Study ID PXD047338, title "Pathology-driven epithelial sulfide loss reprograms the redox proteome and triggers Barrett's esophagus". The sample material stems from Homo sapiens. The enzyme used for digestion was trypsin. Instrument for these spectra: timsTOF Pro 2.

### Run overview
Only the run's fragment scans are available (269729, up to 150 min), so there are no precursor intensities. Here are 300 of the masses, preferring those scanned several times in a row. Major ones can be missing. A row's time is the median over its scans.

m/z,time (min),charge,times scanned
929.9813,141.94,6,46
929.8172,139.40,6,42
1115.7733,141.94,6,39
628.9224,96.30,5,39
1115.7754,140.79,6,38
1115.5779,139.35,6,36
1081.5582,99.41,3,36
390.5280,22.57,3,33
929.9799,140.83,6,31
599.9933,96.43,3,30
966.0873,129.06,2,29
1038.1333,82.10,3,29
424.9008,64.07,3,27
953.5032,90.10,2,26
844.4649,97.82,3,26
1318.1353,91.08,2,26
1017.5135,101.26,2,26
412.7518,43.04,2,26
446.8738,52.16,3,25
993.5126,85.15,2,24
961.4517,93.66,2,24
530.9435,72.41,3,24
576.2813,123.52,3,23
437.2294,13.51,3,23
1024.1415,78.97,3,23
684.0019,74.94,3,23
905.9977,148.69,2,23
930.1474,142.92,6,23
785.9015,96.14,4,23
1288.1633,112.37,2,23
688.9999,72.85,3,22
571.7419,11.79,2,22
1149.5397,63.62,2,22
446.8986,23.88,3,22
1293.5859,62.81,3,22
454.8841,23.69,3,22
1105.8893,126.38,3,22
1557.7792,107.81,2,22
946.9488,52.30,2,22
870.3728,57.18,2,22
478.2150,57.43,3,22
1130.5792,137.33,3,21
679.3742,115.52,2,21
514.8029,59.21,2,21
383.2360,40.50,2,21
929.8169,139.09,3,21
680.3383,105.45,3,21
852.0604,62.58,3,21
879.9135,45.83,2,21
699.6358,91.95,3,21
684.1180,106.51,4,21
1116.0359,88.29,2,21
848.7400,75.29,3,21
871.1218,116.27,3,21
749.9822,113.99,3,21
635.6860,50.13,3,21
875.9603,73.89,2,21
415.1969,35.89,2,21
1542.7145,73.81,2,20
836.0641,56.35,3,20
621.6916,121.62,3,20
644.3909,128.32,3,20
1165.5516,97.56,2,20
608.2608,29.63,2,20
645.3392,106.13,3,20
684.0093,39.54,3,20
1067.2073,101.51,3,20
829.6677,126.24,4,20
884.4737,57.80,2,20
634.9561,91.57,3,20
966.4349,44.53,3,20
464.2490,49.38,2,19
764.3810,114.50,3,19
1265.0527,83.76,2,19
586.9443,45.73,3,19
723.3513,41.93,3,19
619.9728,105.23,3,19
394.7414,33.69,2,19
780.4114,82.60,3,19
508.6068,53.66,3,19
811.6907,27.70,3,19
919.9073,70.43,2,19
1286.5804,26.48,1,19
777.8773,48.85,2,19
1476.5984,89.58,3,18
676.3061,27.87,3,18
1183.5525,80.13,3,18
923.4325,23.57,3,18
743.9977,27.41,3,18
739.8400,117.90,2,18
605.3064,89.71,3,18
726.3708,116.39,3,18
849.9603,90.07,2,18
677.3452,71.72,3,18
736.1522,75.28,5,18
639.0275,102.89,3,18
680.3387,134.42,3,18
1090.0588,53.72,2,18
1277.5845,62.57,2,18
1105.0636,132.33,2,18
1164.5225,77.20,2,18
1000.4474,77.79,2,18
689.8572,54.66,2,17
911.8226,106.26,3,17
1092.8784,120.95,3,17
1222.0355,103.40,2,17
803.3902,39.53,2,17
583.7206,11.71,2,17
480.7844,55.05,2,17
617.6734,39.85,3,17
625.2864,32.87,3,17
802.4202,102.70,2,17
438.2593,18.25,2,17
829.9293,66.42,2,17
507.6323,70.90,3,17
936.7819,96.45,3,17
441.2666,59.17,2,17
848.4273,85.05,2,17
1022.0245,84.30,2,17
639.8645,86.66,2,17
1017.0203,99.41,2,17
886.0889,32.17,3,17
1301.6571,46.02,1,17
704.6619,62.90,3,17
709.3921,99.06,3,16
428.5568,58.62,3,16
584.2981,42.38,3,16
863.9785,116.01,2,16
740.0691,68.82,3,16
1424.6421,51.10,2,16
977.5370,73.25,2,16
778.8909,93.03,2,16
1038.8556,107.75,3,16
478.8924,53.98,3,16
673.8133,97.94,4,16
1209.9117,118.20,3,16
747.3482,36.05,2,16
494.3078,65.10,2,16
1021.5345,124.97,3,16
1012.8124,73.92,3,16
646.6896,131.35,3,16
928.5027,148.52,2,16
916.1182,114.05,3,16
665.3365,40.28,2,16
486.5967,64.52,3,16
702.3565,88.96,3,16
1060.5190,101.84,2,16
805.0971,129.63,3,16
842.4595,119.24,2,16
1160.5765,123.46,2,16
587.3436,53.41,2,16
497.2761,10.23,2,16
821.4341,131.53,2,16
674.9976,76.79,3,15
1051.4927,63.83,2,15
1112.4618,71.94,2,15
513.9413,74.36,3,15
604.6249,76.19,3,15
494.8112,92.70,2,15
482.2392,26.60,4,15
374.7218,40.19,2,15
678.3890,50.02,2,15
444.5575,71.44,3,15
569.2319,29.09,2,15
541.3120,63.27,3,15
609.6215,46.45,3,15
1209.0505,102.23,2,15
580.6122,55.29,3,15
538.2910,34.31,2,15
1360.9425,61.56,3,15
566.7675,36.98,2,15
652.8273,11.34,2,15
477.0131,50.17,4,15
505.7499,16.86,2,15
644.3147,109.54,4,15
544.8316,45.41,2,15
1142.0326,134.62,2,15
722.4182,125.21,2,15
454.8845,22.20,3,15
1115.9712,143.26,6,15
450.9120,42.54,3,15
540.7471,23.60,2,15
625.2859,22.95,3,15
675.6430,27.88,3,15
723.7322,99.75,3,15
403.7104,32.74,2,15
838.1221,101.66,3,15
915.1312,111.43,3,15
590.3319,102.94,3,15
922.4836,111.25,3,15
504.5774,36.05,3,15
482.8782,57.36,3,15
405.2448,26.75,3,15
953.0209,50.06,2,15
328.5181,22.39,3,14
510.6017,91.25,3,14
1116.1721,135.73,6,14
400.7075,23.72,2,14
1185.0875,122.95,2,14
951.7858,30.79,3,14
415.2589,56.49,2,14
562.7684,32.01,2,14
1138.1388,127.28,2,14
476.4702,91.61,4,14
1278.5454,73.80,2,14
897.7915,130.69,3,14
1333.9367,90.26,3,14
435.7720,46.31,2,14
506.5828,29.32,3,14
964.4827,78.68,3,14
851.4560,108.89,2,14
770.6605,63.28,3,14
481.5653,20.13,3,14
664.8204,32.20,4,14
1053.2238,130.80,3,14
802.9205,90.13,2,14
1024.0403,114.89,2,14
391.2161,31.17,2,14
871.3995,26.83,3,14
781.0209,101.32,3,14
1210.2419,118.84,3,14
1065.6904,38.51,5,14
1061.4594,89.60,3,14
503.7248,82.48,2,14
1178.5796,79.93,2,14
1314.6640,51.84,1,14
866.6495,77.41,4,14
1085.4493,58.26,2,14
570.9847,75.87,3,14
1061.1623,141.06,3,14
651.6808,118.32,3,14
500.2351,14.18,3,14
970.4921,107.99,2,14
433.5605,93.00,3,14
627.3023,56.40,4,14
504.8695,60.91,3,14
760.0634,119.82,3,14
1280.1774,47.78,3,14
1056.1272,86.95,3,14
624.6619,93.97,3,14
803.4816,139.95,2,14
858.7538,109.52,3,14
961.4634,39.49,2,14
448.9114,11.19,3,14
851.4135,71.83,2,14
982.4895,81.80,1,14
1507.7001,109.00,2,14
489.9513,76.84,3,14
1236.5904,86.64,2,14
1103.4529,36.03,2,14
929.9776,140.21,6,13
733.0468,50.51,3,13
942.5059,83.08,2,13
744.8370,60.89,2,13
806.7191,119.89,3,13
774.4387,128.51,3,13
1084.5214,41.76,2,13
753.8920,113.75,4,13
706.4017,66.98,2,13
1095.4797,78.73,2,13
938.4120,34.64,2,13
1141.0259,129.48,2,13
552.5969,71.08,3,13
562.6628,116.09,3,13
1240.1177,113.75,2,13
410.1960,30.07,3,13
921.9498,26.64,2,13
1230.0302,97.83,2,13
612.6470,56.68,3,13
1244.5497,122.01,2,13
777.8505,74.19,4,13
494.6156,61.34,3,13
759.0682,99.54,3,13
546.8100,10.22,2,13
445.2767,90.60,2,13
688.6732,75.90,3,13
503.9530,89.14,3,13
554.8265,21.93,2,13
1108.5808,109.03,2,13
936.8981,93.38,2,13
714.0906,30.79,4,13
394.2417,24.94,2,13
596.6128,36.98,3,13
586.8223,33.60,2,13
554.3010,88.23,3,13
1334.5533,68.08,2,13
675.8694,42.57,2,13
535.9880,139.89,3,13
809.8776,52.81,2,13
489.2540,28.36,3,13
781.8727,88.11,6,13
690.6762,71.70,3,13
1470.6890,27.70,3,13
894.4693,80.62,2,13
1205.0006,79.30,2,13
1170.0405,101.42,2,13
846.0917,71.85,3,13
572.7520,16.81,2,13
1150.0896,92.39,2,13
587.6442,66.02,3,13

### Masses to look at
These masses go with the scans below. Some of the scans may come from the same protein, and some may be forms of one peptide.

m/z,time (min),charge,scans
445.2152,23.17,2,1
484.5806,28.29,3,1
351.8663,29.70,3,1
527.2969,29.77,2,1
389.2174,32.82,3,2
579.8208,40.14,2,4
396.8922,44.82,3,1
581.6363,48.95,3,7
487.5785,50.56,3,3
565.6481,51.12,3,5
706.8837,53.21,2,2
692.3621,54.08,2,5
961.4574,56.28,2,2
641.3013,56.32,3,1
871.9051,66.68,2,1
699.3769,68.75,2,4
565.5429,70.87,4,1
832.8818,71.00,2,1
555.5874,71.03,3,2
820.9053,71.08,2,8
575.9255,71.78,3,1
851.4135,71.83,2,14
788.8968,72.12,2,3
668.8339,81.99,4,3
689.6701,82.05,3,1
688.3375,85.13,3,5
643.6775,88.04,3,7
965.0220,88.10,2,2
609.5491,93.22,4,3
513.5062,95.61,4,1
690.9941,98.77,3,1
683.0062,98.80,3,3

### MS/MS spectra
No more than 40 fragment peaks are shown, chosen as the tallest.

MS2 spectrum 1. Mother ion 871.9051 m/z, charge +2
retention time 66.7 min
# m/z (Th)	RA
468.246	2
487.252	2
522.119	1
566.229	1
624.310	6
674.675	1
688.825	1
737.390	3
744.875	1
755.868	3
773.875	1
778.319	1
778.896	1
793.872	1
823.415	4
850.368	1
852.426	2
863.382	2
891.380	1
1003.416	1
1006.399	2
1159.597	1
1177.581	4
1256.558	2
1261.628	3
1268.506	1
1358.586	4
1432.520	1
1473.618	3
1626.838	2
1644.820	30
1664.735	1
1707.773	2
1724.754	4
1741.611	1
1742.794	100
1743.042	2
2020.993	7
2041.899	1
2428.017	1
Top hit: VGIDT[Phospho]PDIDIHGPEGK
Posterior probability: 0.98
Source protein: Neuroblast differentiation-associated protein AHNAK (AHNAK, Q09666)
Labelled peaks: [(1742.794, "prec"), (624.310, "y6"), (1177.581, "y11"), (1358.586, "y12"), (737.390, "y7"), (1473.618, "y13"), (1006.399, "b9"), (487.252, "y5"), (468.246, "b5-H3PO4"), (852.426, "y8"), (1256.558, "b11"), (863.382, "prec-NH3^2"), (566.229, "b5"), (793.872, "y14^2"), (891.380, "b8"), (1159.597, "y11-H2O"), (744.875, "y14-H3PO4^2")]

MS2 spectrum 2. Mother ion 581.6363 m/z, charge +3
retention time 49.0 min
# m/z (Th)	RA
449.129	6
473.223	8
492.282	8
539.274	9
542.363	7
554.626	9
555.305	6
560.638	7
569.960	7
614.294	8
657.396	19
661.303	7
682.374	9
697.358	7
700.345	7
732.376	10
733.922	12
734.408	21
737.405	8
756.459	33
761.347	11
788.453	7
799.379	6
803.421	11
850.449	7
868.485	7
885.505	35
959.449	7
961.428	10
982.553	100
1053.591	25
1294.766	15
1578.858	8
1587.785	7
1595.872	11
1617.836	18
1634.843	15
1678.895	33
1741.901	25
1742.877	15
Top hit: M[Oxidation]EGDLKAPEVDIKGPK
Posterior probability: 0.99
Source protein: Neuroblast differentiation-associated protein AHNAK (AHNAK, Q09666)
Labelled peaks: [(982.553, "y9"), (885.505, "y8"), (756.459, "y7"), (1053.591, "y10"), (657.396, "y6"), (1294.766, "y12"), (733.922, "y14^2"), (1595.872, "y15"), (761.347, "b7"), (682.374, "int(PEVDIK)"), (542.363, "y5"), (868.485, "y8-NH3"), (449.129, "b4")]

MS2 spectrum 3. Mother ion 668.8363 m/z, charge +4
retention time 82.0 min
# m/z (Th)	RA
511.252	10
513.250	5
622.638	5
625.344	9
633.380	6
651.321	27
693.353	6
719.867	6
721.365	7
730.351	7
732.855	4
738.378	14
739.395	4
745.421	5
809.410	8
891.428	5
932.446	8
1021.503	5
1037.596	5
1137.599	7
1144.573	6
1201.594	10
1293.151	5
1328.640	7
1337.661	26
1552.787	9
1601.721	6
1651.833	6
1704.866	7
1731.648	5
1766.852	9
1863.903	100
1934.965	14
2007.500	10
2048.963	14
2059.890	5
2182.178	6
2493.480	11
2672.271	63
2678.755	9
Top hit: APEVNLNAPDVDVHGPDWNLKM[Oxidation]PK
Posterior probability: 0.90
Source protein: Neuroblast differentiation-associated protein AHNAK (AHNAK, Q09666)
Labelled peaks: [(1863.903, "y16"), (1934.965, "y17"), (2048.963, "y18"), (738.378, "b7"), (1201.594, "y10"), (511.252, "b5"), (1766.852, "y15"), (1552.787, "y13"), (809.410, "b8"), (932.446, "y16^2"), (721.365, "y19^3"), (1137.599, "y10-CH4SO"), (1651.833, "y14"), (1144.573, "y9"), (1021.503, "b10")]

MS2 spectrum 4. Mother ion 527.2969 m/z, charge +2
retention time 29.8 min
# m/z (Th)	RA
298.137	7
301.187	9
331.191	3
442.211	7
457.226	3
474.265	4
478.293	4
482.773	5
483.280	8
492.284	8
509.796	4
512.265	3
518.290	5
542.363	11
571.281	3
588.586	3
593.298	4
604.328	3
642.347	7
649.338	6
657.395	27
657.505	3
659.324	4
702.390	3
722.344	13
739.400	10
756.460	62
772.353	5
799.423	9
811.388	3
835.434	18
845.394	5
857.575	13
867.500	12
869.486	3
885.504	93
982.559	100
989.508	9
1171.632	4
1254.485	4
Relative to scan 2, the neutral mass is about 689.31 Da lighter. Shared peaks include scan 2's y5, y6, y7, y8 and y9.
Top hit: APEVDIKGPK
Posterior probability: 0.99
Source protein: Neuroblast differentiation-associated protein AHNAK (AHNAK, Q09666)
Labelled peaks: [(982.559, "y9"), (885.504, "y8"), (756.460, "y7"), (657.395, "y6"), (867.500, "y8-H2O"), (542.363, "y5"), (301.187, "y3"), (298.137, "b3"), (518.290, "prec-H2O^2"), (482.773, "y9-H2O^2"), (457.226, "int(EVDI)")]

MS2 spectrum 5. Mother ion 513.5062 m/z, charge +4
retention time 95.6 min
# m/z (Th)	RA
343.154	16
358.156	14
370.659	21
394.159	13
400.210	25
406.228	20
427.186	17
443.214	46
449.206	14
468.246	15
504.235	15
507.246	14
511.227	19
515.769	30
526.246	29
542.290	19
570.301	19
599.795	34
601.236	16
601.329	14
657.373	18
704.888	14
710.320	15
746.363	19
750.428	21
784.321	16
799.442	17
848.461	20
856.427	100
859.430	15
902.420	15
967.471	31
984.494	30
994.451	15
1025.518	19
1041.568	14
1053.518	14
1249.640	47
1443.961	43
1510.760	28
Top hit: VDIDVPDVDVQGPDW[Trp->Kynurenin]HLK
Posterior probability: 0.35
Source protein: Neuroblast differentiation-associated protein AHNAK (AHNAK, Q09666), if the peptide is right
Labelled peaks: [(856.427, "y7"), (443.214, "b4"), (599.795, "y10^2"), (967.471, "y8-NH3"), (984.494, "y8"), (400.210, "y6^2"), (542.290, "b5"), (746.363, "y13-H2O^2"), (570.301, "y4-NH3"), (427.186, "int(DVPD)")]

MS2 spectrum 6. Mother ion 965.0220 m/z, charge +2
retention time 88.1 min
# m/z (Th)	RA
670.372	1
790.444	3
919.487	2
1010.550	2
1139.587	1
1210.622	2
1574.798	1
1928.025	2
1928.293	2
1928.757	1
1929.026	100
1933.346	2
Top hit: FSVSGLKAEGPDVAVDLPK
Posterior probability: 0.60
Source protein: Neuroblast differentiation-associated protein AHNAK (AHNAK, Q09666), if the peptide is right
Labelled peaks: [(1929.026, "prec"), (790.444, "b8"), (1010.550, "y10"), (919.487, "b9"), (1210.622, "y12"), (1139.587, "y11")]

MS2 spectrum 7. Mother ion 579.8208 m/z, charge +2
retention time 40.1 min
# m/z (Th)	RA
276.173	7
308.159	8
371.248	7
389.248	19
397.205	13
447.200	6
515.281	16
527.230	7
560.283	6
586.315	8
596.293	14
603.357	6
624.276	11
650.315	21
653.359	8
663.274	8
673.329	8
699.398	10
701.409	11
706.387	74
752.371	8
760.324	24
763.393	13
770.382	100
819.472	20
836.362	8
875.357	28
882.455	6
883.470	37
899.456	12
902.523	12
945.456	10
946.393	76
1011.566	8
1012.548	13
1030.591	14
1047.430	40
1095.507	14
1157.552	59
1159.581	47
Top hit: FKIPEM[Oxidation]HLK
Posterior probability: 0.99
Source protein: Neuroblast differentiation-associated protein AHNAK (AHNAK, Q09666)
Labelled peaks: [(770.382, "y6"), (706.387, "y6-CH4SO"), (883.470, "y7"), (819.472, "y7-CH4SO"), (389.248, "b3"), (1012.548, "b8"), (899.456, "b7"), (673.329, "y5"), (1011.566, "y8"), (752.371, "y6-H2O"), (527.230, "int(EM[Oxidation]HL)"), (371.248, "b3-H2O"), (276.173, "b2")]

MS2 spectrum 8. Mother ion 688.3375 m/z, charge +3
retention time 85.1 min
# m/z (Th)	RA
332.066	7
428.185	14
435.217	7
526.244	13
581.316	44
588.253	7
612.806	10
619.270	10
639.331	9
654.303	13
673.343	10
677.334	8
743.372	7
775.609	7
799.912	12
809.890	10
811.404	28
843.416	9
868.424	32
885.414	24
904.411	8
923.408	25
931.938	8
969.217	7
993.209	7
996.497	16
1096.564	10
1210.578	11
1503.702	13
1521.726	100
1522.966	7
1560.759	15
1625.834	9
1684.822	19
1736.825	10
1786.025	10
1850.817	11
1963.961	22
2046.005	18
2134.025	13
Top hit: VDIDVPDVDVQGPDW[Oxidation]HLK
Posterior probability: 0.30
Not ruled out: VDIDVPDVDVQGP[Oxidation]DWHLK, probability 0.10
Source protein: Neuroblast differentiation-associated protein AHNAK (AHNAK, Q09666), if the peptide is right
Labelled peaks for the leading candidate: [(1521.726, "y13"), (581.316, "y4-H2O"), (868.424, "y7"), (811.404, "y6"), (654.303, "int(PDVDVQ)"), (526.244, "int(PDVDV)"), (1503.702, "y13-H2O"), (1210.578, "y10"), (639.331, "b6")]

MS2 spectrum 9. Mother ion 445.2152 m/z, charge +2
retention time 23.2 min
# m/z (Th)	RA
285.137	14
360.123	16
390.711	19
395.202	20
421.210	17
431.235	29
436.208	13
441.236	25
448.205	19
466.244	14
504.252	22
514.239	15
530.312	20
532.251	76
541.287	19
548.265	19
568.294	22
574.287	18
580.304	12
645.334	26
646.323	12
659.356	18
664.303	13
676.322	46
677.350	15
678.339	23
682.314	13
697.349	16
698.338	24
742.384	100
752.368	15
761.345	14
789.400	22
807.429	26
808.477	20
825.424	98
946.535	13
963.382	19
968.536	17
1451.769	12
Top hit: M[Oxidation]PDVHFK
Posterior probability: 0.99
Source protein: Neuroblast differentiation-associated protein AHNAK (AHNAK, Q09666)
Labelled peaks: [(742.384, "y6"), (532.251, "b5-CH4SO"), (431.235, "y3"), (645.334, "y5"), (530.312, "y4"), (360.123, "b3"), (436.208, "prec-H2O^2")]

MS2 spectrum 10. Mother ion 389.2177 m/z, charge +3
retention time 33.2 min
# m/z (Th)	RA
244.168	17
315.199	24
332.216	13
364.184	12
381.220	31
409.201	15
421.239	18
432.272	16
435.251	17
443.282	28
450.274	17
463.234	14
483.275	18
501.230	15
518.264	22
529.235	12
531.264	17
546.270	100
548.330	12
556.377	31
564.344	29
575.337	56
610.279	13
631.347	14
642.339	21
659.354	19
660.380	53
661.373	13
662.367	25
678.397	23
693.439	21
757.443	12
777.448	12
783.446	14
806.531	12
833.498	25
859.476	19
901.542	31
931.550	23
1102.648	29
Top hit: M[Oxidation]PDLHLKAPK
Posterior probability: 0.90
Source protein: Neuroblast differentiation-associated protein AHNAK (AHNAK, Q09666)
Labelled peaks: [(546.270, "b5-CH4SO"), (556.377, "y5"), (315.199, "y3"), (693.439, "y6"), (659.354, "b6-CH4SO"), (244.168, "y2"), (806.531, "y7")]

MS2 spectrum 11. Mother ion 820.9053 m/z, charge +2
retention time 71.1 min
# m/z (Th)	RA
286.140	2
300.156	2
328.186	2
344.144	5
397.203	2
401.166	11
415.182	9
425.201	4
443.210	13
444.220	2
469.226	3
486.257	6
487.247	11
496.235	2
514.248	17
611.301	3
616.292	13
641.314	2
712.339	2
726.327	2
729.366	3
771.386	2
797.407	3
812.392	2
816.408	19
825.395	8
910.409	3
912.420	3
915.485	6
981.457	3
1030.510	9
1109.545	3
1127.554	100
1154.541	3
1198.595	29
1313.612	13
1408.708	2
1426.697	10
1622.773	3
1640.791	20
Top hit: VDIDAPDVSIEGPDAK
Posterior probability: 0.99
Source protein: Neuroblast differentiation-associated protein AHNAK (AHNAK, Q09666)
Labelled peaks: [(1127.554, "y11"), (1198.595, "y12"), (1640.791, "prec"), (816.408, "y8"), (514.248, "b5"), (443.210, "b4"), (1313.612, "y13"), (616.292, "y6"), (487.247, "y5"), (1426.697, "y14"), (415.182, "int(DIDA)"), (1030.510, "y10"), (825.395, "b8"), (915.485, "y9"), (486.257, "a5"), (344.144, "int(DID)"), (425.201, "b4-H2O"), (729.366, "y7"), (1109.545, "y11-H2O"), (1154.541, "b11"), (611.301, "b6"), (912.420, "b9"), (328.186, "b3"), (496.235, "b5-H2O"), (397.203, "int(IDAP)"), (300.156, "int(IDA)"), (812.392, "prec-NH3^2"), (641.314, "int(PDVSIE)"), (712.339, "y7-NH3"), (726.327, "b7"), (1408.708, "y14-H2O")]

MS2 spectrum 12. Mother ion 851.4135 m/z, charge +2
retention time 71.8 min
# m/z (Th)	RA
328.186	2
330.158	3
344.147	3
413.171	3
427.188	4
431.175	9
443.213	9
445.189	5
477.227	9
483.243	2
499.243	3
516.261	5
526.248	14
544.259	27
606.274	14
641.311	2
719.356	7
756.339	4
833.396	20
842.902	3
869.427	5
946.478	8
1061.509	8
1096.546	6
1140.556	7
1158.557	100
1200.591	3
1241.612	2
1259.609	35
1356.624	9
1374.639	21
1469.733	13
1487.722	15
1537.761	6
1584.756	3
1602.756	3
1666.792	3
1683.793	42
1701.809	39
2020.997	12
Top hit: VDIDTPDINIEGSEGK
Posterior probability: 0.99
Source protein: Neuroblast differentiation-associated protein AHNAK (AHNAK, Q09666)
Labelled peaks: [(1158.557, "y11"), (1701.809, "prec"), (1259.609, "y12"), (544.259, "b5"), (1374.639, "y13"), (833.396, "y8"), (1487.722, "y14"), (606.274, "y6"), (526.248, "b5-H2O"), (1469.733, "y14-H2O"), (477.227, "y5"), (443.213, "b4"), (1356.624, "y13-H2O"), (1061.509, "y10"), (946.478, "y9"), (1140.556, "y11-H2O"), (719.356, "y7"), (1096.546, "b10"), (445.189, "int(DIDT)"), (869.427, "b8"), (756.339, "b7"), (1584.756, "y15-H2O"), (344.147, "int(DID)"), (1602.756, "y15"), (842.902, "prec-NH3^2"), (328.186, "b3"), (1241.612, "y12-H2O"), (641.311, "b6")]

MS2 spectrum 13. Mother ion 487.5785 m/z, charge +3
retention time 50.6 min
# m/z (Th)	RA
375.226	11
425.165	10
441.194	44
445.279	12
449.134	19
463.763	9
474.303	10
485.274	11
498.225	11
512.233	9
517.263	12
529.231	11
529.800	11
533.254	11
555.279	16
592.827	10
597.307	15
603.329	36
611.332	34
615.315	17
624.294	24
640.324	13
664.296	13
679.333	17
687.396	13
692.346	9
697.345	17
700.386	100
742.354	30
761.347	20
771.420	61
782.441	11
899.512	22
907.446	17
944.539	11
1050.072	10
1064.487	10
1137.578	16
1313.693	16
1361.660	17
Against scan 2, this peptide measures about 282.17 Da lighter. Recurring here: scan 2's b4 and b7. Shifted by that mass, divided by the ion's charge: scan 2's y6 to 375.226 (y3 here), y8 to 603.329 (y5 here), y9 to 700.386 (y6 here), y10 to 771.420 (y7 here), y14^2 to 592.827 (y11^2 here).
Top hit: M[Oxidation]EGDLKAPEVDIK
Posterior probability: 0.99
Source protein: Neuroblast differentiation-associated protein AHNAK (AHNAK, Q09666)
Labelled peaks: [(700.386, "y6"), (771.420, "y7"), (441.194, "int(PEVD)"), (603.329, "y5"), (899.512, "y8"), (761.347, "b7"), (449.134, "b4"), (697.345, "b7-CH4SO"), (1313.693, "y12"), (375.226, "y3"), (592.827, "y11^2")]

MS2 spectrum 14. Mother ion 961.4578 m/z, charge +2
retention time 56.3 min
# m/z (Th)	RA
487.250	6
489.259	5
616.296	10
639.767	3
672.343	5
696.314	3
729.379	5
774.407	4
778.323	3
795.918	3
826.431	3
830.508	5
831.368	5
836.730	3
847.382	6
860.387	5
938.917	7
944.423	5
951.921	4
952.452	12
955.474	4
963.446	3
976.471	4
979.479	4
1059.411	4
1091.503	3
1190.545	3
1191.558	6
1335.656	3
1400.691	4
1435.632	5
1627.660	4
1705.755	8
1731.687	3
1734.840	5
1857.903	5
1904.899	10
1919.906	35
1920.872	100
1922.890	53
Top hit: VESDLKGPEVDIEGPEGK + an aluminium ion in place of three protons (+23.958 Da) (site open)
Posterior probability: 0.40
Source protein: Neuroblast differentiation-associated protein AHNAK (AHNAK, Q09666), if the peptide is right
Labelled peaks: [(952.452, "prec-H2O^2"), (616.296, "y6"), (847.382, "y16^2"), (487.250, "y5"), (729.379, "b7"), (672.343, "b6"), (1435.632, "b13"), (955.474, "b9"), (826.431, "b8")]

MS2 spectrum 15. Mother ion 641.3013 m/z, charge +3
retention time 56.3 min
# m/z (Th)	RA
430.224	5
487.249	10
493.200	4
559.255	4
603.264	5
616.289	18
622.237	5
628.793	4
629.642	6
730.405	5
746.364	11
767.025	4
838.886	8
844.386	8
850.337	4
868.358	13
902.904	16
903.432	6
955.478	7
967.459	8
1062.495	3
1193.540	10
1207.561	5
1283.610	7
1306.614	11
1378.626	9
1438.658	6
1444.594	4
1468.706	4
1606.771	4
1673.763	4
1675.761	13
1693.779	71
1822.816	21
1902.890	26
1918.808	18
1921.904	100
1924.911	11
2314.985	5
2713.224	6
Top hit: VESDLKGPEVDIEGPEGK with an aluminium ion in place of three protons (+23.958 Da); the site is not settled
Posterior probability: 0.90
Source protein: Neuroblast differentiation-associated protein AHNAK (AHNAK, Q09666)
Labelled peaks: [(1693.779, "y16"), (1822.816, "y17"), (616.289, "y6"), (902.904, "y17-H2O^2"), (1675.761, "y16-H2O"), (868.358, "y8"), (746.364, "y14^2"), (1306.614, "b12"), (487.249, "y5"), (1193.540, "b11"), (1378.626, "y13"), (838.886, "y16-NH3^2"), (955.478, "b9"), (430.224, "y4"), (1606.771, "y15"), (850.337, "y8-H2O")]

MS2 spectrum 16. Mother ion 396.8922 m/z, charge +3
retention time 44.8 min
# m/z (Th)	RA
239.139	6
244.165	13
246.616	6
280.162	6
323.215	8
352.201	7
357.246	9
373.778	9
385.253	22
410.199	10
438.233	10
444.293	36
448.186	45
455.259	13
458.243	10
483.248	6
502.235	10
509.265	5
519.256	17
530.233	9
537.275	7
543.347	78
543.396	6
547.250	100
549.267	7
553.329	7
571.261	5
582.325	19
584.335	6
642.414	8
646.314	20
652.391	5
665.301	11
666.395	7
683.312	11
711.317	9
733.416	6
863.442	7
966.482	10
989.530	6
Top hit: M[Oxidation]KGDVVVSLPK
Posterior probability: 0.99
Source protein: Neuroblast differentiation-associated protein AHNAK (AHNAK, Q09666)
Labelled peaks: [(547.250, "b5"), (543.347, "y5"), (448.186, "b4"), (646.314, "b6"), (582.325, "b6-CH4SO"), (519.256, "a5"), (244.165, "y2"), (530.233, "b5-NH3"), (357.246, "y3"), (642.414, "y6")]

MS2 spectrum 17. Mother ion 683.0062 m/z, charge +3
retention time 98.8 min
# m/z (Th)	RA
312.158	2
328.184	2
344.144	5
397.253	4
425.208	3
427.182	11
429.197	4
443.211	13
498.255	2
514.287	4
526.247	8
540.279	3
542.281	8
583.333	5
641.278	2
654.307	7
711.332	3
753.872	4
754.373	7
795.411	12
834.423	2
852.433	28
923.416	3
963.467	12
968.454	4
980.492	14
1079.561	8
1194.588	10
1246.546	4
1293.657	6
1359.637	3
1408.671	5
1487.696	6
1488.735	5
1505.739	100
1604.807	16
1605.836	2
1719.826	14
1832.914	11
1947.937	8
Top hit: VDIDVPDVDVQGPDWHLK
Posterior probability: 0.99
Source protein: Neuroblast differentiation-associated protein AHNAK (AHNAK, Q09666)
Labelled peaks: [(1505.739, "y13"), (852.433, "y7"), (1604.807, "y14"), (980.492, "y8"), (1719.826, "y15"), (443.211, "b4"), (963.467, "y8-NH3"), (795.411, "y6"), (427.182, "int(DVPD)"), (1832.914, "y16"), (1194.588, "y10"), (526.247, "int(PDVDV)"), (542.281, "b5"), (1079.561, "y9"), (1947.937, "y17"), (654.307, "int(PDVDVQ)"), (1293.657, "y11"), (1408.671, "y12"), (583.333, "y4"), (344.144, "int(DID)"), (968.454, "b9"), (397.253, "y3"), (429.197, "int(DVDV)"), (514.287, "a5"), (540.279, "y9^2"), (834.423, "y7-H2O"), (328.184, "b3")]

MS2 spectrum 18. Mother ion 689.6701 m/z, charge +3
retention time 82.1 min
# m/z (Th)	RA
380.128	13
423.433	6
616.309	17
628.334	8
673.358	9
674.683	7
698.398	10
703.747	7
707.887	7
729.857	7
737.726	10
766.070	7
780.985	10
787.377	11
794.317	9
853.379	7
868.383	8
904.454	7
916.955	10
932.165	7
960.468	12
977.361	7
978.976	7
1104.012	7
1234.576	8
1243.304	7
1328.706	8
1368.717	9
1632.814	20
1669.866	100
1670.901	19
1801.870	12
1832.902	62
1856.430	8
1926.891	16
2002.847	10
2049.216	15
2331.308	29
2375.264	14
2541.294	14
Top hit: FSM[Dioxidation]PGFKGEGPEVDVTLPK
Posterior probability: 0.40
Source protein: Neuroblast differentiation-associated protein AHNAK (AHNAK, Q09666), if the peptide is right
Labelled peaks: [(1669.866, "y16"), (1832.902, "y17"), (616.309, "int(PGFKGE)"), (380.128, "b3-H2O"), (960.468, "y18^2"), (916.955, "y17^2"), (1368.717, "y13")]

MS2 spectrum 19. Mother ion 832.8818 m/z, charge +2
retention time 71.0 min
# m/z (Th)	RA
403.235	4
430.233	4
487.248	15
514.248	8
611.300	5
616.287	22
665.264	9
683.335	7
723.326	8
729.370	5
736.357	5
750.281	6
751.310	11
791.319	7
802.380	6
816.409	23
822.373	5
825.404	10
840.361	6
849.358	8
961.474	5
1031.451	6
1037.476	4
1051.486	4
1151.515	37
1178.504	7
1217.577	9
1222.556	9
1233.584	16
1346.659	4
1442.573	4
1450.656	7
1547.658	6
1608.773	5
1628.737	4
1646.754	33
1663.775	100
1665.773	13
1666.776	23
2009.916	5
Compared with scan 11, this peptide measures about 23.95 Da heavier. The peaks in common include that scan's b5, b6, y5, y6, y7 and y8. Moved by the same mass: scan 11's b7 to 750.281, b8 to 849.358, b11 to 1178.504, y11 to 1151.515, y12 to 1222.556.
Top hit: VDIDAPDVSIEGPDAK plus an aluminium ion in place of three protons (+23.958 Da), site not determined
Posterior probability: 0.90
Source protein: Neuroblast differentiation-associated protein AHNAK (AHNAK, Q09666)
Labelled peaks: [(1151.515, "y11"), (816.409, "y8"), (616.287, "y6"), (487.248, "y5"), (665.264, "int(PD[Cation:Al]VSIE)"), (1222.556, "y12"), (849.358, "b8"), (514.248, "b5"), (1450.656, "y14"), (1178.504, "b11"), (1031.451, "b10-H2O"), (750.281, "b7"), (1547.658, "y15-H2O"), (729.370, "y7"), (611.300, "b6"), (430.233, "y4")]

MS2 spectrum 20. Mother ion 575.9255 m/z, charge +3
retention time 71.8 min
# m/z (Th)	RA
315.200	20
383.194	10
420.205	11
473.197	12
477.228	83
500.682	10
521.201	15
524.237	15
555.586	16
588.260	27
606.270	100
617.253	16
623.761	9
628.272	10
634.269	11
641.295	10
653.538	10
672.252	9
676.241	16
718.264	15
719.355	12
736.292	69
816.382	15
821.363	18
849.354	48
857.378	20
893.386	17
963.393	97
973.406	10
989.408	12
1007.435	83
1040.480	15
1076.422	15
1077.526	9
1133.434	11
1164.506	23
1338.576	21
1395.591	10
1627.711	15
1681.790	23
Top hit: VDIDTPDINIEGSEGK with an aluminium ion in place of three protons (+23.958 Da) (unlocalised)
Posterior probability: 0.40
Source protein: Neuroblast differentiation-associated protein AHNAK (AHNAK, Q09666), if the peptide is right
Labelled peaks: [(606.270, "y6"), (1007.435, "b9"), (477.228, "y5"), (588.260, "y6-H2O"), (1164.506, "y11-H2O"), (893.386, "b8"), (816.382, "y8-NH3"), (989.408, "b9-H2O"), (719.355, "y7"), (420.205, "y4")]

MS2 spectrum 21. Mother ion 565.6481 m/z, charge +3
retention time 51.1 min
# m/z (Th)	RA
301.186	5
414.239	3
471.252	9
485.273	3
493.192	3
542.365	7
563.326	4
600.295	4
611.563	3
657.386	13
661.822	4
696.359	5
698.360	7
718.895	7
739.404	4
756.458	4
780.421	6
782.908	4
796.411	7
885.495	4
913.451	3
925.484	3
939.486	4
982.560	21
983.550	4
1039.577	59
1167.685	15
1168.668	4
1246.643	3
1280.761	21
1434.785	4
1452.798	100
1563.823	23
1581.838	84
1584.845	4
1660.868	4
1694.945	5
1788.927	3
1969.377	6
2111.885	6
Top hit: LEGDLKGPEVDIKGPK
Posterior probability: 0.99
Source protein: Neuroblast differentiation-associated protein AHNAK (AHNAK, Q09666)
Labelled peaks: [(1452.798, "y14"), (1581.838, "y15"), (1039.577, "y10"), (1563.823, "y15-H2O"), (1280.761, "y12"), (982.560, "y9"), (1167.685, "y11"), (657.386, "y6"), (542.365, "y5"), (301.186, "y3"), (696.359, "b7-NH3"), (885.495, "y8"), (782.908, "y15-NH3^2"), (1434.785, "y14-H2O"), (939.486, "b9"), (756.458, "y7")]

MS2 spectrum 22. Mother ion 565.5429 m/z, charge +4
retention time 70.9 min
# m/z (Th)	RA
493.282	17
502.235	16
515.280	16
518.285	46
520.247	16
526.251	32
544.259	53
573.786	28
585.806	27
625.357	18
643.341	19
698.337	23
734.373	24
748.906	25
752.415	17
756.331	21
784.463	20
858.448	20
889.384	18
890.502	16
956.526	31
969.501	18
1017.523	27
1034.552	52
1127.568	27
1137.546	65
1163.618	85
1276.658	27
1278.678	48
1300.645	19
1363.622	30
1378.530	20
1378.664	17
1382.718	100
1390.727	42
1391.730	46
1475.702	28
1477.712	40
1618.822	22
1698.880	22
Relative to scan 12, this peptide measures about 557.33 Da heavier. The peaks in common include that scan's b5 and b7. Moved by the same mass: scan 12's y5 to 1034.552 (y10 here), y6 to 1163.618 (y11 here), y8 to 1390.727 (y13 here), y10 to 1618.822 (y15 here).
Top hit: VDIDTPDINIEGSEGKFKGPK
Posterior probability: 0.90
Source protein: Neuroblast differentiation-associated protein AHNAK (AHNAK, Q09666)
Labelled peaks: [(1163.618, "y11"), (544.259, "b5"), (1034.552, "y10"), (1391.730, "y13 M+1"), (1390.727, "y13"), (526.251, "b5-H2O"), (573.786, "y11-NH3^2"), (1017.523, "y10-NH3"), (1618.822, "y15"), (1698.880, "y16-NH3"), (756.331, "b7"), (858.448, "y16^2"), (752.415, "y14^2"), (890.502, "y8")]

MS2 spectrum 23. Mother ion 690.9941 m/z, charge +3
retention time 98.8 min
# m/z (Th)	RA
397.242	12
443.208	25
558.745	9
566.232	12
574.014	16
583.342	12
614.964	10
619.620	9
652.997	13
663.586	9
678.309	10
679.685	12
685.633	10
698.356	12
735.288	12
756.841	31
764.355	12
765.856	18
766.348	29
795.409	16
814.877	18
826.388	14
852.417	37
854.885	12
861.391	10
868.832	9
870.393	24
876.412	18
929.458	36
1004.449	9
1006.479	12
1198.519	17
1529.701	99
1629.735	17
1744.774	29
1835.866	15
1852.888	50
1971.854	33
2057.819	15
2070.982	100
Top hit: VDIDVPDVDVQGPDWHLK and an aluminium ion in place of three protons (+23.958 Da), position not fixed by the fragments
Posterior probability: 0.40
Source protein: Neuroblast differentiation-associated protein AHNAK (AHNAK, Q09666), if the peptide is right
Labelled peaks: [(1529.701, "y13"), (852.417, "y7"), (1971.854, "y17"), (756.841, "y13-NH3^2"), (443.208, "b4"), (814.877, "y14^2"), (795.409, "y6"), (583.342, "y4"), (698.356, "y5")]

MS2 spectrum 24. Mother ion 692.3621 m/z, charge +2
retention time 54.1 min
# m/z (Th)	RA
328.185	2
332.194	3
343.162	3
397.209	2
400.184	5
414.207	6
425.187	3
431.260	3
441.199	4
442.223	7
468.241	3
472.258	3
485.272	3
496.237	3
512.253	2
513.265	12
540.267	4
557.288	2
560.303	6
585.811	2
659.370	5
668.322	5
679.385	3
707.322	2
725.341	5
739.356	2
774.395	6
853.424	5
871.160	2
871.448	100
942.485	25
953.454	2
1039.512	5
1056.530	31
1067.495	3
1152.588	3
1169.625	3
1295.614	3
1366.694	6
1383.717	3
Top hit: VDINAPDVEVQGK
Posterior probability: 0.99
Source protein: Neuroblast differentiation-associated protein AHNAK (AHNAK, Q09666)
Labelled peaks: [(871.448, "y8"), (1056.530, "y10"), (942.485, "y9"), (513.265, "b5"), (442.223, "b4"), (560.303, "y5"), (774.395, "y7"), (1039.512, "y10-NH3"), (659.370, "y6"), (725.341, "b7"), (668.322, "int(PDVEVQ)"), (540.267, "int(PDVEV)"), (441.199, "int(PDVE)"), (431.260, "y4"), (332.194, "y3"), (343.162, "int(DIN)"), (485.272, "a5"), (1169.625, "y11"), (496.237, "b5-NH3"), (1152.588, "y11-NH3"), (328.185, "b3"), (953.454, "b9")]

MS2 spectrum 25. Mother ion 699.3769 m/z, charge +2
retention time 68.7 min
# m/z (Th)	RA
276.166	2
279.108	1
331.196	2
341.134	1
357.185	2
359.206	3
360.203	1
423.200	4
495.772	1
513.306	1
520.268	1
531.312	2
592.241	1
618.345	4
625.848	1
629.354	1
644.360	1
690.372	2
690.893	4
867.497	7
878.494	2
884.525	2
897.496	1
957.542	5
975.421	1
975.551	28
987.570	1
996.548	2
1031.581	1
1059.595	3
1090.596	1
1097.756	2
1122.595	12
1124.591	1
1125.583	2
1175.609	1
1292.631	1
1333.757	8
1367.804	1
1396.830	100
Top hit: FKM[Oxidation]PFLSISSPK
Posterior probability: 0.99
Source protein: Neuroblast differentiation-associated protein AHNAK (AHNAK, Q09666)
Labelled peaks: [(975.551, "y9"), (1122.595, "y10"), (957.542, "y9-H2O"), (618.345, "y6"), (423.200, "b3"), (359.206, "b3-CH4SO"), (531.312, "y5"), (878.494, "y8"), (331.196, "y3"), (276.166, "b2"), (690.372, "prec-H2O^2"), (625.848, "y11^2"), (1090.596, "b10-CH4SO"), (513.306, "y5-H2O"), (520.268, "b4")]

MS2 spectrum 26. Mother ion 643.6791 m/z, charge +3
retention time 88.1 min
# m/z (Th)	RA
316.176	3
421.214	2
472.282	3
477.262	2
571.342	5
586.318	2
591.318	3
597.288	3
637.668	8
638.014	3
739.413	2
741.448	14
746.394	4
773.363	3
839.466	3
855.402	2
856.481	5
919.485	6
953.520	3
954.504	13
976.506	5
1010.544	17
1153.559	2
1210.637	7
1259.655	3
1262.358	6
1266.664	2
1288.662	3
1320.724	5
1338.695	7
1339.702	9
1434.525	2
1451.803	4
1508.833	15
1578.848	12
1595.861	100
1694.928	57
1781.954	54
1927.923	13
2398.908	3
Top hit: FSVSGLKAEGPDVAVDLPK
Posterior probability: 0.99
Source protein: Neuroblast differentiation-associated protein AHNAK (AHNAK, Q09666)
Labelled peaks: [(1595.861, "y16"), (1694.928, "y17"), (1781.954, "y18"), (1010.544, "y10"), (1508.833, "y15"), (741.448, "y7"), (1578.848, "y16-NH3"), (637.668, "prec-H2O^3"), (1210.637, "y12"), (919.485, "b9"), (856.481, "y8"), (976.506, "b10"), (571.342, "y5"), (1320.724, "y13-H2O"), (746.394, "y15-NH3^2"), (1451.803, "y14"), (472.282, "y4"), (597.288, "int(PDVAVD)"), (638.014, "prec-NH3^3"), (953.520, "y9"), (839.466, "y8-NH3"), (591.318, "b6"), (421.214, "b4"), (477.262, "y9^2")]

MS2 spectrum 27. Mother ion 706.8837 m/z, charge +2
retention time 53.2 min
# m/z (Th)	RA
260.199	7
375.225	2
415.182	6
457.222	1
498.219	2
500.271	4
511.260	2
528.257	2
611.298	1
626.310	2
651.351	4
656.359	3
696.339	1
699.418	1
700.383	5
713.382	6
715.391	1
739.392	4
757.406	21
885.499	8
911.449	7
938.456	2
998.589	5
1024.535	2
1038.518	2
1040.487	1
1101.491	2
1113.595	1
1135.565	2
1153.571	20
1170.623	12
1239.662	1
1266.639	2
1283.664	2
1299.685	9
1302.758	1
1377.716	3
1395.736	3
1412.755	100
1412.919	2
Relative to scan 21, this peptide measures about 282.17 Da lighter. Shifted by that mass: scan 21's y5 to 260.199 (y2 here), y6 to 375.225 (y3 here), y9 to 700.383 (y6 here), y10 to 757.406 (y7 here), y11 to 885.499 (y8 here).
Top hit: LEGDLKGPEVDIK
Posterior probability: 0.99
Source protein: Neuroblast differentiation-associated protein AHNAK (AHNAK, Q09666)
Labelled peaks: [(1412.755, "prec"), (757.406, "y7"), (1153.571, "b11"), (1170.623, "y11"), (1299.685, "y12"), (885.499, "y8"), (260.199, "y2"), (415.182, "b4"), (713.382, "b7"), (700.383, "y6"), (998.589, "y9"), (739.392, "y7-H2O"), (500.271, "a5"), (656.359, "b6"), (1135.565, "b11-H2O"), (511.260, "b10-NH3^2"), (528.257, "b5"), (1266.639, "b12"), (375.225, "y3"), (1113.595, "y10")]

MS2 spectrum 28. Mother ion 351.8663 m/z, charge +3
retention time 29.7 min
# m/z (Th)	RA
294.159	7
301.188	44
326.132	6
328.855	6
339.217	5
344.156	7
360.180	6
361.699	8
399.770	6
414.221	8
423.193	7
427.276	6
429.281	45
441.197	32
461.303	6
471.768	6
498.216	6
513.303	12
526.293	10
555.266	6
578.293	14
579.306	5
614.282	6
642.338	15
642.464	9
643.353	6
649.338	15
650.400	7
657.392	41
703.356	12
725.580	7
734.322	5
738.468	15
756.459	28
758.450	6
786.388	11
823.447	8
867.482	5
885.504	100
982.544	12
The same neutral mass as scan 4, at another charge and at about the same time. Shared peaks include scan 4's y3, y6, y7, y8 and y9.
Top hit: APEVDIKGPK
Posterior probability: 0.99
Source protein: Neuroblast differentiation-associated protein AHNAK (AHNAK, Q09666)
Labelled peaks: [(885.504, "y8"), (429.281, "y4"), (301.188, "y3"), (657.392, "y6"), (441.197, "int(PEVD)"), (756.459, "y7"), (982.544, "y9"), (867.482, "y8-H2O")]

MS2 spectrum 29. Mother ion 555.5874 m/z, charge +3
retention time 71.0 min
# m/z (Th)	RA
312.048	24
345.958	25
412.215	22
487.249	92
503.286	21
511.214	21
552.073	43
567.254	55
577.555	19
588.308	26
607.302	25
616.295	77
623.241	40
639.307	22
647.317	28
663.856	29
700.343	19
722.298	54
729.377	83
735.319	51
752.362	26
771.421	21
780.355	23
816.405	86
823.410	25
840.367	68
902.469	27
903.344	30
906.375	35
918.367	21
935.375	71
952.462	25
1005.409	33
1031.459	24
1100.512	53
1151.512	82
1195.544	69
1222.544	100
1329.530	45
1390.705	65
Top hit: VDIDAPDVSIEGPDAK, carrying an aluminium ion in place of three protons (+23.958 Da) at an undetermined site
Posterior probability: 0.40
Source protein: Neuroblast differentiation-associated protein AHNAK (AHNAK, Q09666), if the peptide is right
Labelled peaks: [(1222.544, "y12"), (487.249, "y5"), (816.405, "y8"), (729.377, "y7"), (1151.512, "y11"), (616.295, "y6"), (567.254, "y11-H2O^2"), (1031.459, "b10-H2O"), (412.215, "y4-H2O"), (918.367, "b9-H2O")]

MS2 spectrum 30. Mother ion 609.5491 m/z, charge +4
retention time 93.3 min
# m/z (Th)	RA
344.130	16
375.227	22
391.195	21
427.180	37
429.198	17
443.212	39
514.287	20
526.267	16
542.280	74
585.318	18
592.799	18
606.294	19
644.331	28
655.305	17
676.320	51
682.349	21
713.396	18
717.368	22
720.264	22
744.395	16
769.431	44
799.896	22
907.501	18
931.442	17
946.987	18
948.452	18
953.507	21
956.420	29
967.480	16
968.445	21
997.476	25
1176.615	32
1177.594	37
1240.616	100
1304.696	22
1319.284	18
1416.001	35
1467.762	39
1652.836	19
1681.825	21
Top hit: VDIDVPDVDVQGPDW[Oxidation]HLKM[Oxidation]PK
Posterior probability: 0.25
Not ruled out: VDIDVPDVDVQGP[Oxidation]DWHLKM[Oxidation]PK, probability 0.05
Source protein: Neuroblast differentiation-associated protein AHNAK (AHNAK, Q09666), if the peptide is right
Labelled peaks for the leading candidate: [(1240.616, "y10"), (542.280, "b5"), (676.320, "y11-NH3^2"), (769.431, "y6"), (443.212, "b4"), (1467.762, "y12"), (427.180, "int(DVPD)"), (1177.594, "b11-H2O"), (1176.615, "y10-CH4SO"), (1681.825, "y14"), (391.195, "y3"), (968.445, "b9"), (682.349, "b18^3"), (514.287, "a5"), (429.198, "int(DVDV)")]

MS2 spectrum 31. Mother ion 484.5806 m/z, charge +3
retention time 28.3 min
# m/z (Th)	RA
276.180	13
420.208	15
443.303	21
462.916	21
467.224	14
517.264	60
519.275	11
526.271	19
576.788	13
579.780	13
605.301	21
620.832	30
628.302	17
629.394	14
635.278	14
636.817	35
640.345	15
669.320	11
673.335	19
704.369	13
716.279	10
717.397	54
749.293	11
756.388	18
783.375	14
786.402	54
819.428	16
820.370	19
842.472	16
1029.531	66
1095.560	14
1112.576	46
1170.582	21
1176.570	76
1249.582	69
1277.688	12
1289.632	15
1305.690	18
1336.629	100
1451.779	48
Top hit: FKM[Oxidation]PDM[Oxidation]NIKAPK
Posterior probability: 0.90
Source protein: Neuroblast differentiation-associated protein AHNAK (AHNAK, Q09666)
Labelled peaks: [(1176.570, "y10"), (1029.531, "y9"), (1112.576, "y10-CH4SO"), (443.303, "y4"), (635.278, "b5"), (579.780, "y10-H2O^2")]

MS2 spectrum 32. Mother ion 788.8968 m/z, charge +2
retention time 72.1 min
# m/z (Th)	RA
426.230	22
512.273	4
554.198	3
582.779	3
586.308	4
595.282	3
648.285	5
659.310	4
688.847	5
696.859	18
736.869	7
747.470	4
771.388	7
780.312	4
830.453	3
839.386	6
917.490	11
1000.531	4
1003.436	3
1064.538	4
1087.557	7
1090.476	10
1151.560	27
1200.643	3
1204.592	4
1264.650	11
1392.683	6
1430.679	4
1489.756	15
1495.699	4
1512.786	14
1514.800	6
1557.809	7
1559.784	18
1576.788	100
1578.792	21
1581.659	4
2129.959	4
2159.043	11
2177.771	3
Top hit: SPQISM[Oxidation]SDIDLNLK
Posterior probability: 0.99
Source protein: Neuroblast differentiation-associated protein AHNAK (AHNAK, Q09666)
Labelled peaks: [(1576.788, "prec"), (1151.560, "y10"), (426.230, "b4"), (696.859, "y12^2"), (1489.756, "y13"), (917.490, "y8"), (1264.650, "y11"), (1090.476, "b10"), (1087.557, "y10-CH4SO"), (736.869, "y13-NH3^2"), (1392.683, "y12"), (1430.679, "b13"), (1000.531, "y9-CH4SO"), (1064.538, "y9"), (830.453, "y7"), (1200.643, "y11-CH4SO")]

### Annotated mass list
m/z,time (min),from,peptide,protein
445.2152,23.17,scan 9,M[Oxidation]PDVHFK,AHNAK
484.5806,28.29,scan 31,FKM[Oxidation]PDM[Oxidation]NIKAPK,AHNAK
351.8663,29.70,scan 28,APEVDIKGPK,AHNAK
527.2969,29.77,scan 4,APEVDIKGPK,AHNAK
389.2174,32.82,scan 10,M[Oxidation]PDLHLKAPK,AHNAK
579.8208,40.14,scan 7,FKIPEM[Oxidation]HLK,AHNAK
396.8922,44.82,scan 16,M[Oxidation]KGDVVVSLPK,AHNAK
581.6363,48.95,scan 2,M[Oxidation]EGDLKAPEVDIKGPK,AHNAK
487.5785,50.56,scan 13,M[Oxidation]EGDLKAPEVDIK,AHNAK
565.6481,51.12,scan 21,LEGDLKGPEVDIKGPK,AHNAK
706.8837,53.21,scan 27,LEGDLKGPEVDIK,AHNAK
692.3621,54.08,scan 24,VDINAPDVEVQGK,AHNAK
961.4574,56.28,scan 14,VESDLKGPEVDIEGPEGK with an aluminium ion in place of three protons (+23.958 Da); the site is not settled (only a guess),"AHNAK, if the peptide is right"
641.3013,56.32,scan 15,"VESDLKGPEVDIEGPEGK and an aluminium ion in place of three protons (+23.958 Da), position not fixed by the fragments",AHNAK
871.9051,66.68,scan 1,VGIDT[Phospho]PDIDIHGPEGK,AHNAK
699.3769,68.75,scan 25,FKM[Oxidation]PFLSISSPK,AHNAK
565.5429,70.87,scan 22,VDIDTPDINIEGSEGKFKGPK,AHNAK
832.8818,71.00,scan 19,"VDIDAPDVSIEGPDAK and an aluminium ion in place of three protons (+23.958 Da), position not fixed by the fragments",AHNAK
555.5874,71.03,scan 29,"VDIDAPDVSIEGPDAK, carrying an aluminium ion in place of three protons (+23.958 Da) at an undetermined site (only a guess)","AHNAK, if the peptide is right"
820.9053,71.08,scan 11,VDIDAPDVSIEGPDAK,AHNAK
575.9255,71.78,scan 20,VDIDTPDINIEGSEGK with an aluminium ion in place of three protons (+23.958 Da) (unlocalised) (only a guess),"AHNAK, if the peptide is right"
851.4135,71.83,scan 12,VDIDTPDINIEGSEGK,AHNAK
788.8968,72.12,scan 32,SPQISM[Oxidation]SDIDLNLK,AHNAK
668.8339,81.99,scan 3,APEVNLNAPDVDVHGPDWNLKM[Oxidation]PK,AHNAK
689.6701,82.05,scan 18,FSM[Dioxidation]PGFKGEGPEVDVTLPK (only a guess),"AHNAK, if the peptide is right"
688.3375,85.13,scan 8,VDIDVPDVDVQGPDW[Oxidation]HLK (only a guess),"AHNAK, if the peptide is right"
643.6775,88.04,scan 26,FSVSGLKAEGPDVAVDLPK,AHNAK
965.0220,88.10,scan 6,FSVSGLKAEGPDVAVDLPK (uncertain),"AHNAK, if the peptide is right"
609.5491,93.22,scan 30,VDIDVPDVDVQGPDW[Oxidation]HLKM[Oxidation]PK (only a guess),"AHNAK, if the peptide is right"
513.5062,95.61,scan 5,VDIDVPDVDVQGPDW[Trp->Kynurenin]HLK (only a guess),"AHNAK, if the peptide is right"
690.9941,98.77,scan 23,VDIDVPDVDVQGPDWHLK with an aluminium ion in place of three protons (+23.958 Da) (unlocalised) (only a guess),"AHNAK, if the peptide is right"
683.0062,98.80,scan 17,VDIDVPDVDVQGPDWHLK,AHNAK

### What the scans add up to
- Scans 1, 2, 3, 4, 7, 9, 10, 11, 12, 13, 15, 16, 17, 19, 21, 22, 24, 25, 26, 27, 28, 31 and 32: 21 peptides of Neuroblast differentiation-associated protein AHNAK (AHNAK, Q09666). These scans cover residues 3385-3397, 3403-3414, 3453-3476, 3482-3500, 3531-3542, 3568-3583, 3685-3695, 3712-3741, 4026-4041, 4119-4128, 4170-4187, 4352-4367, 4484-4501, 4509-4529 and 4560-4575 of its 5890 residues. Scans 5, 6, 8, 14, 18, 20, 23, 29 and 30 may belong here too.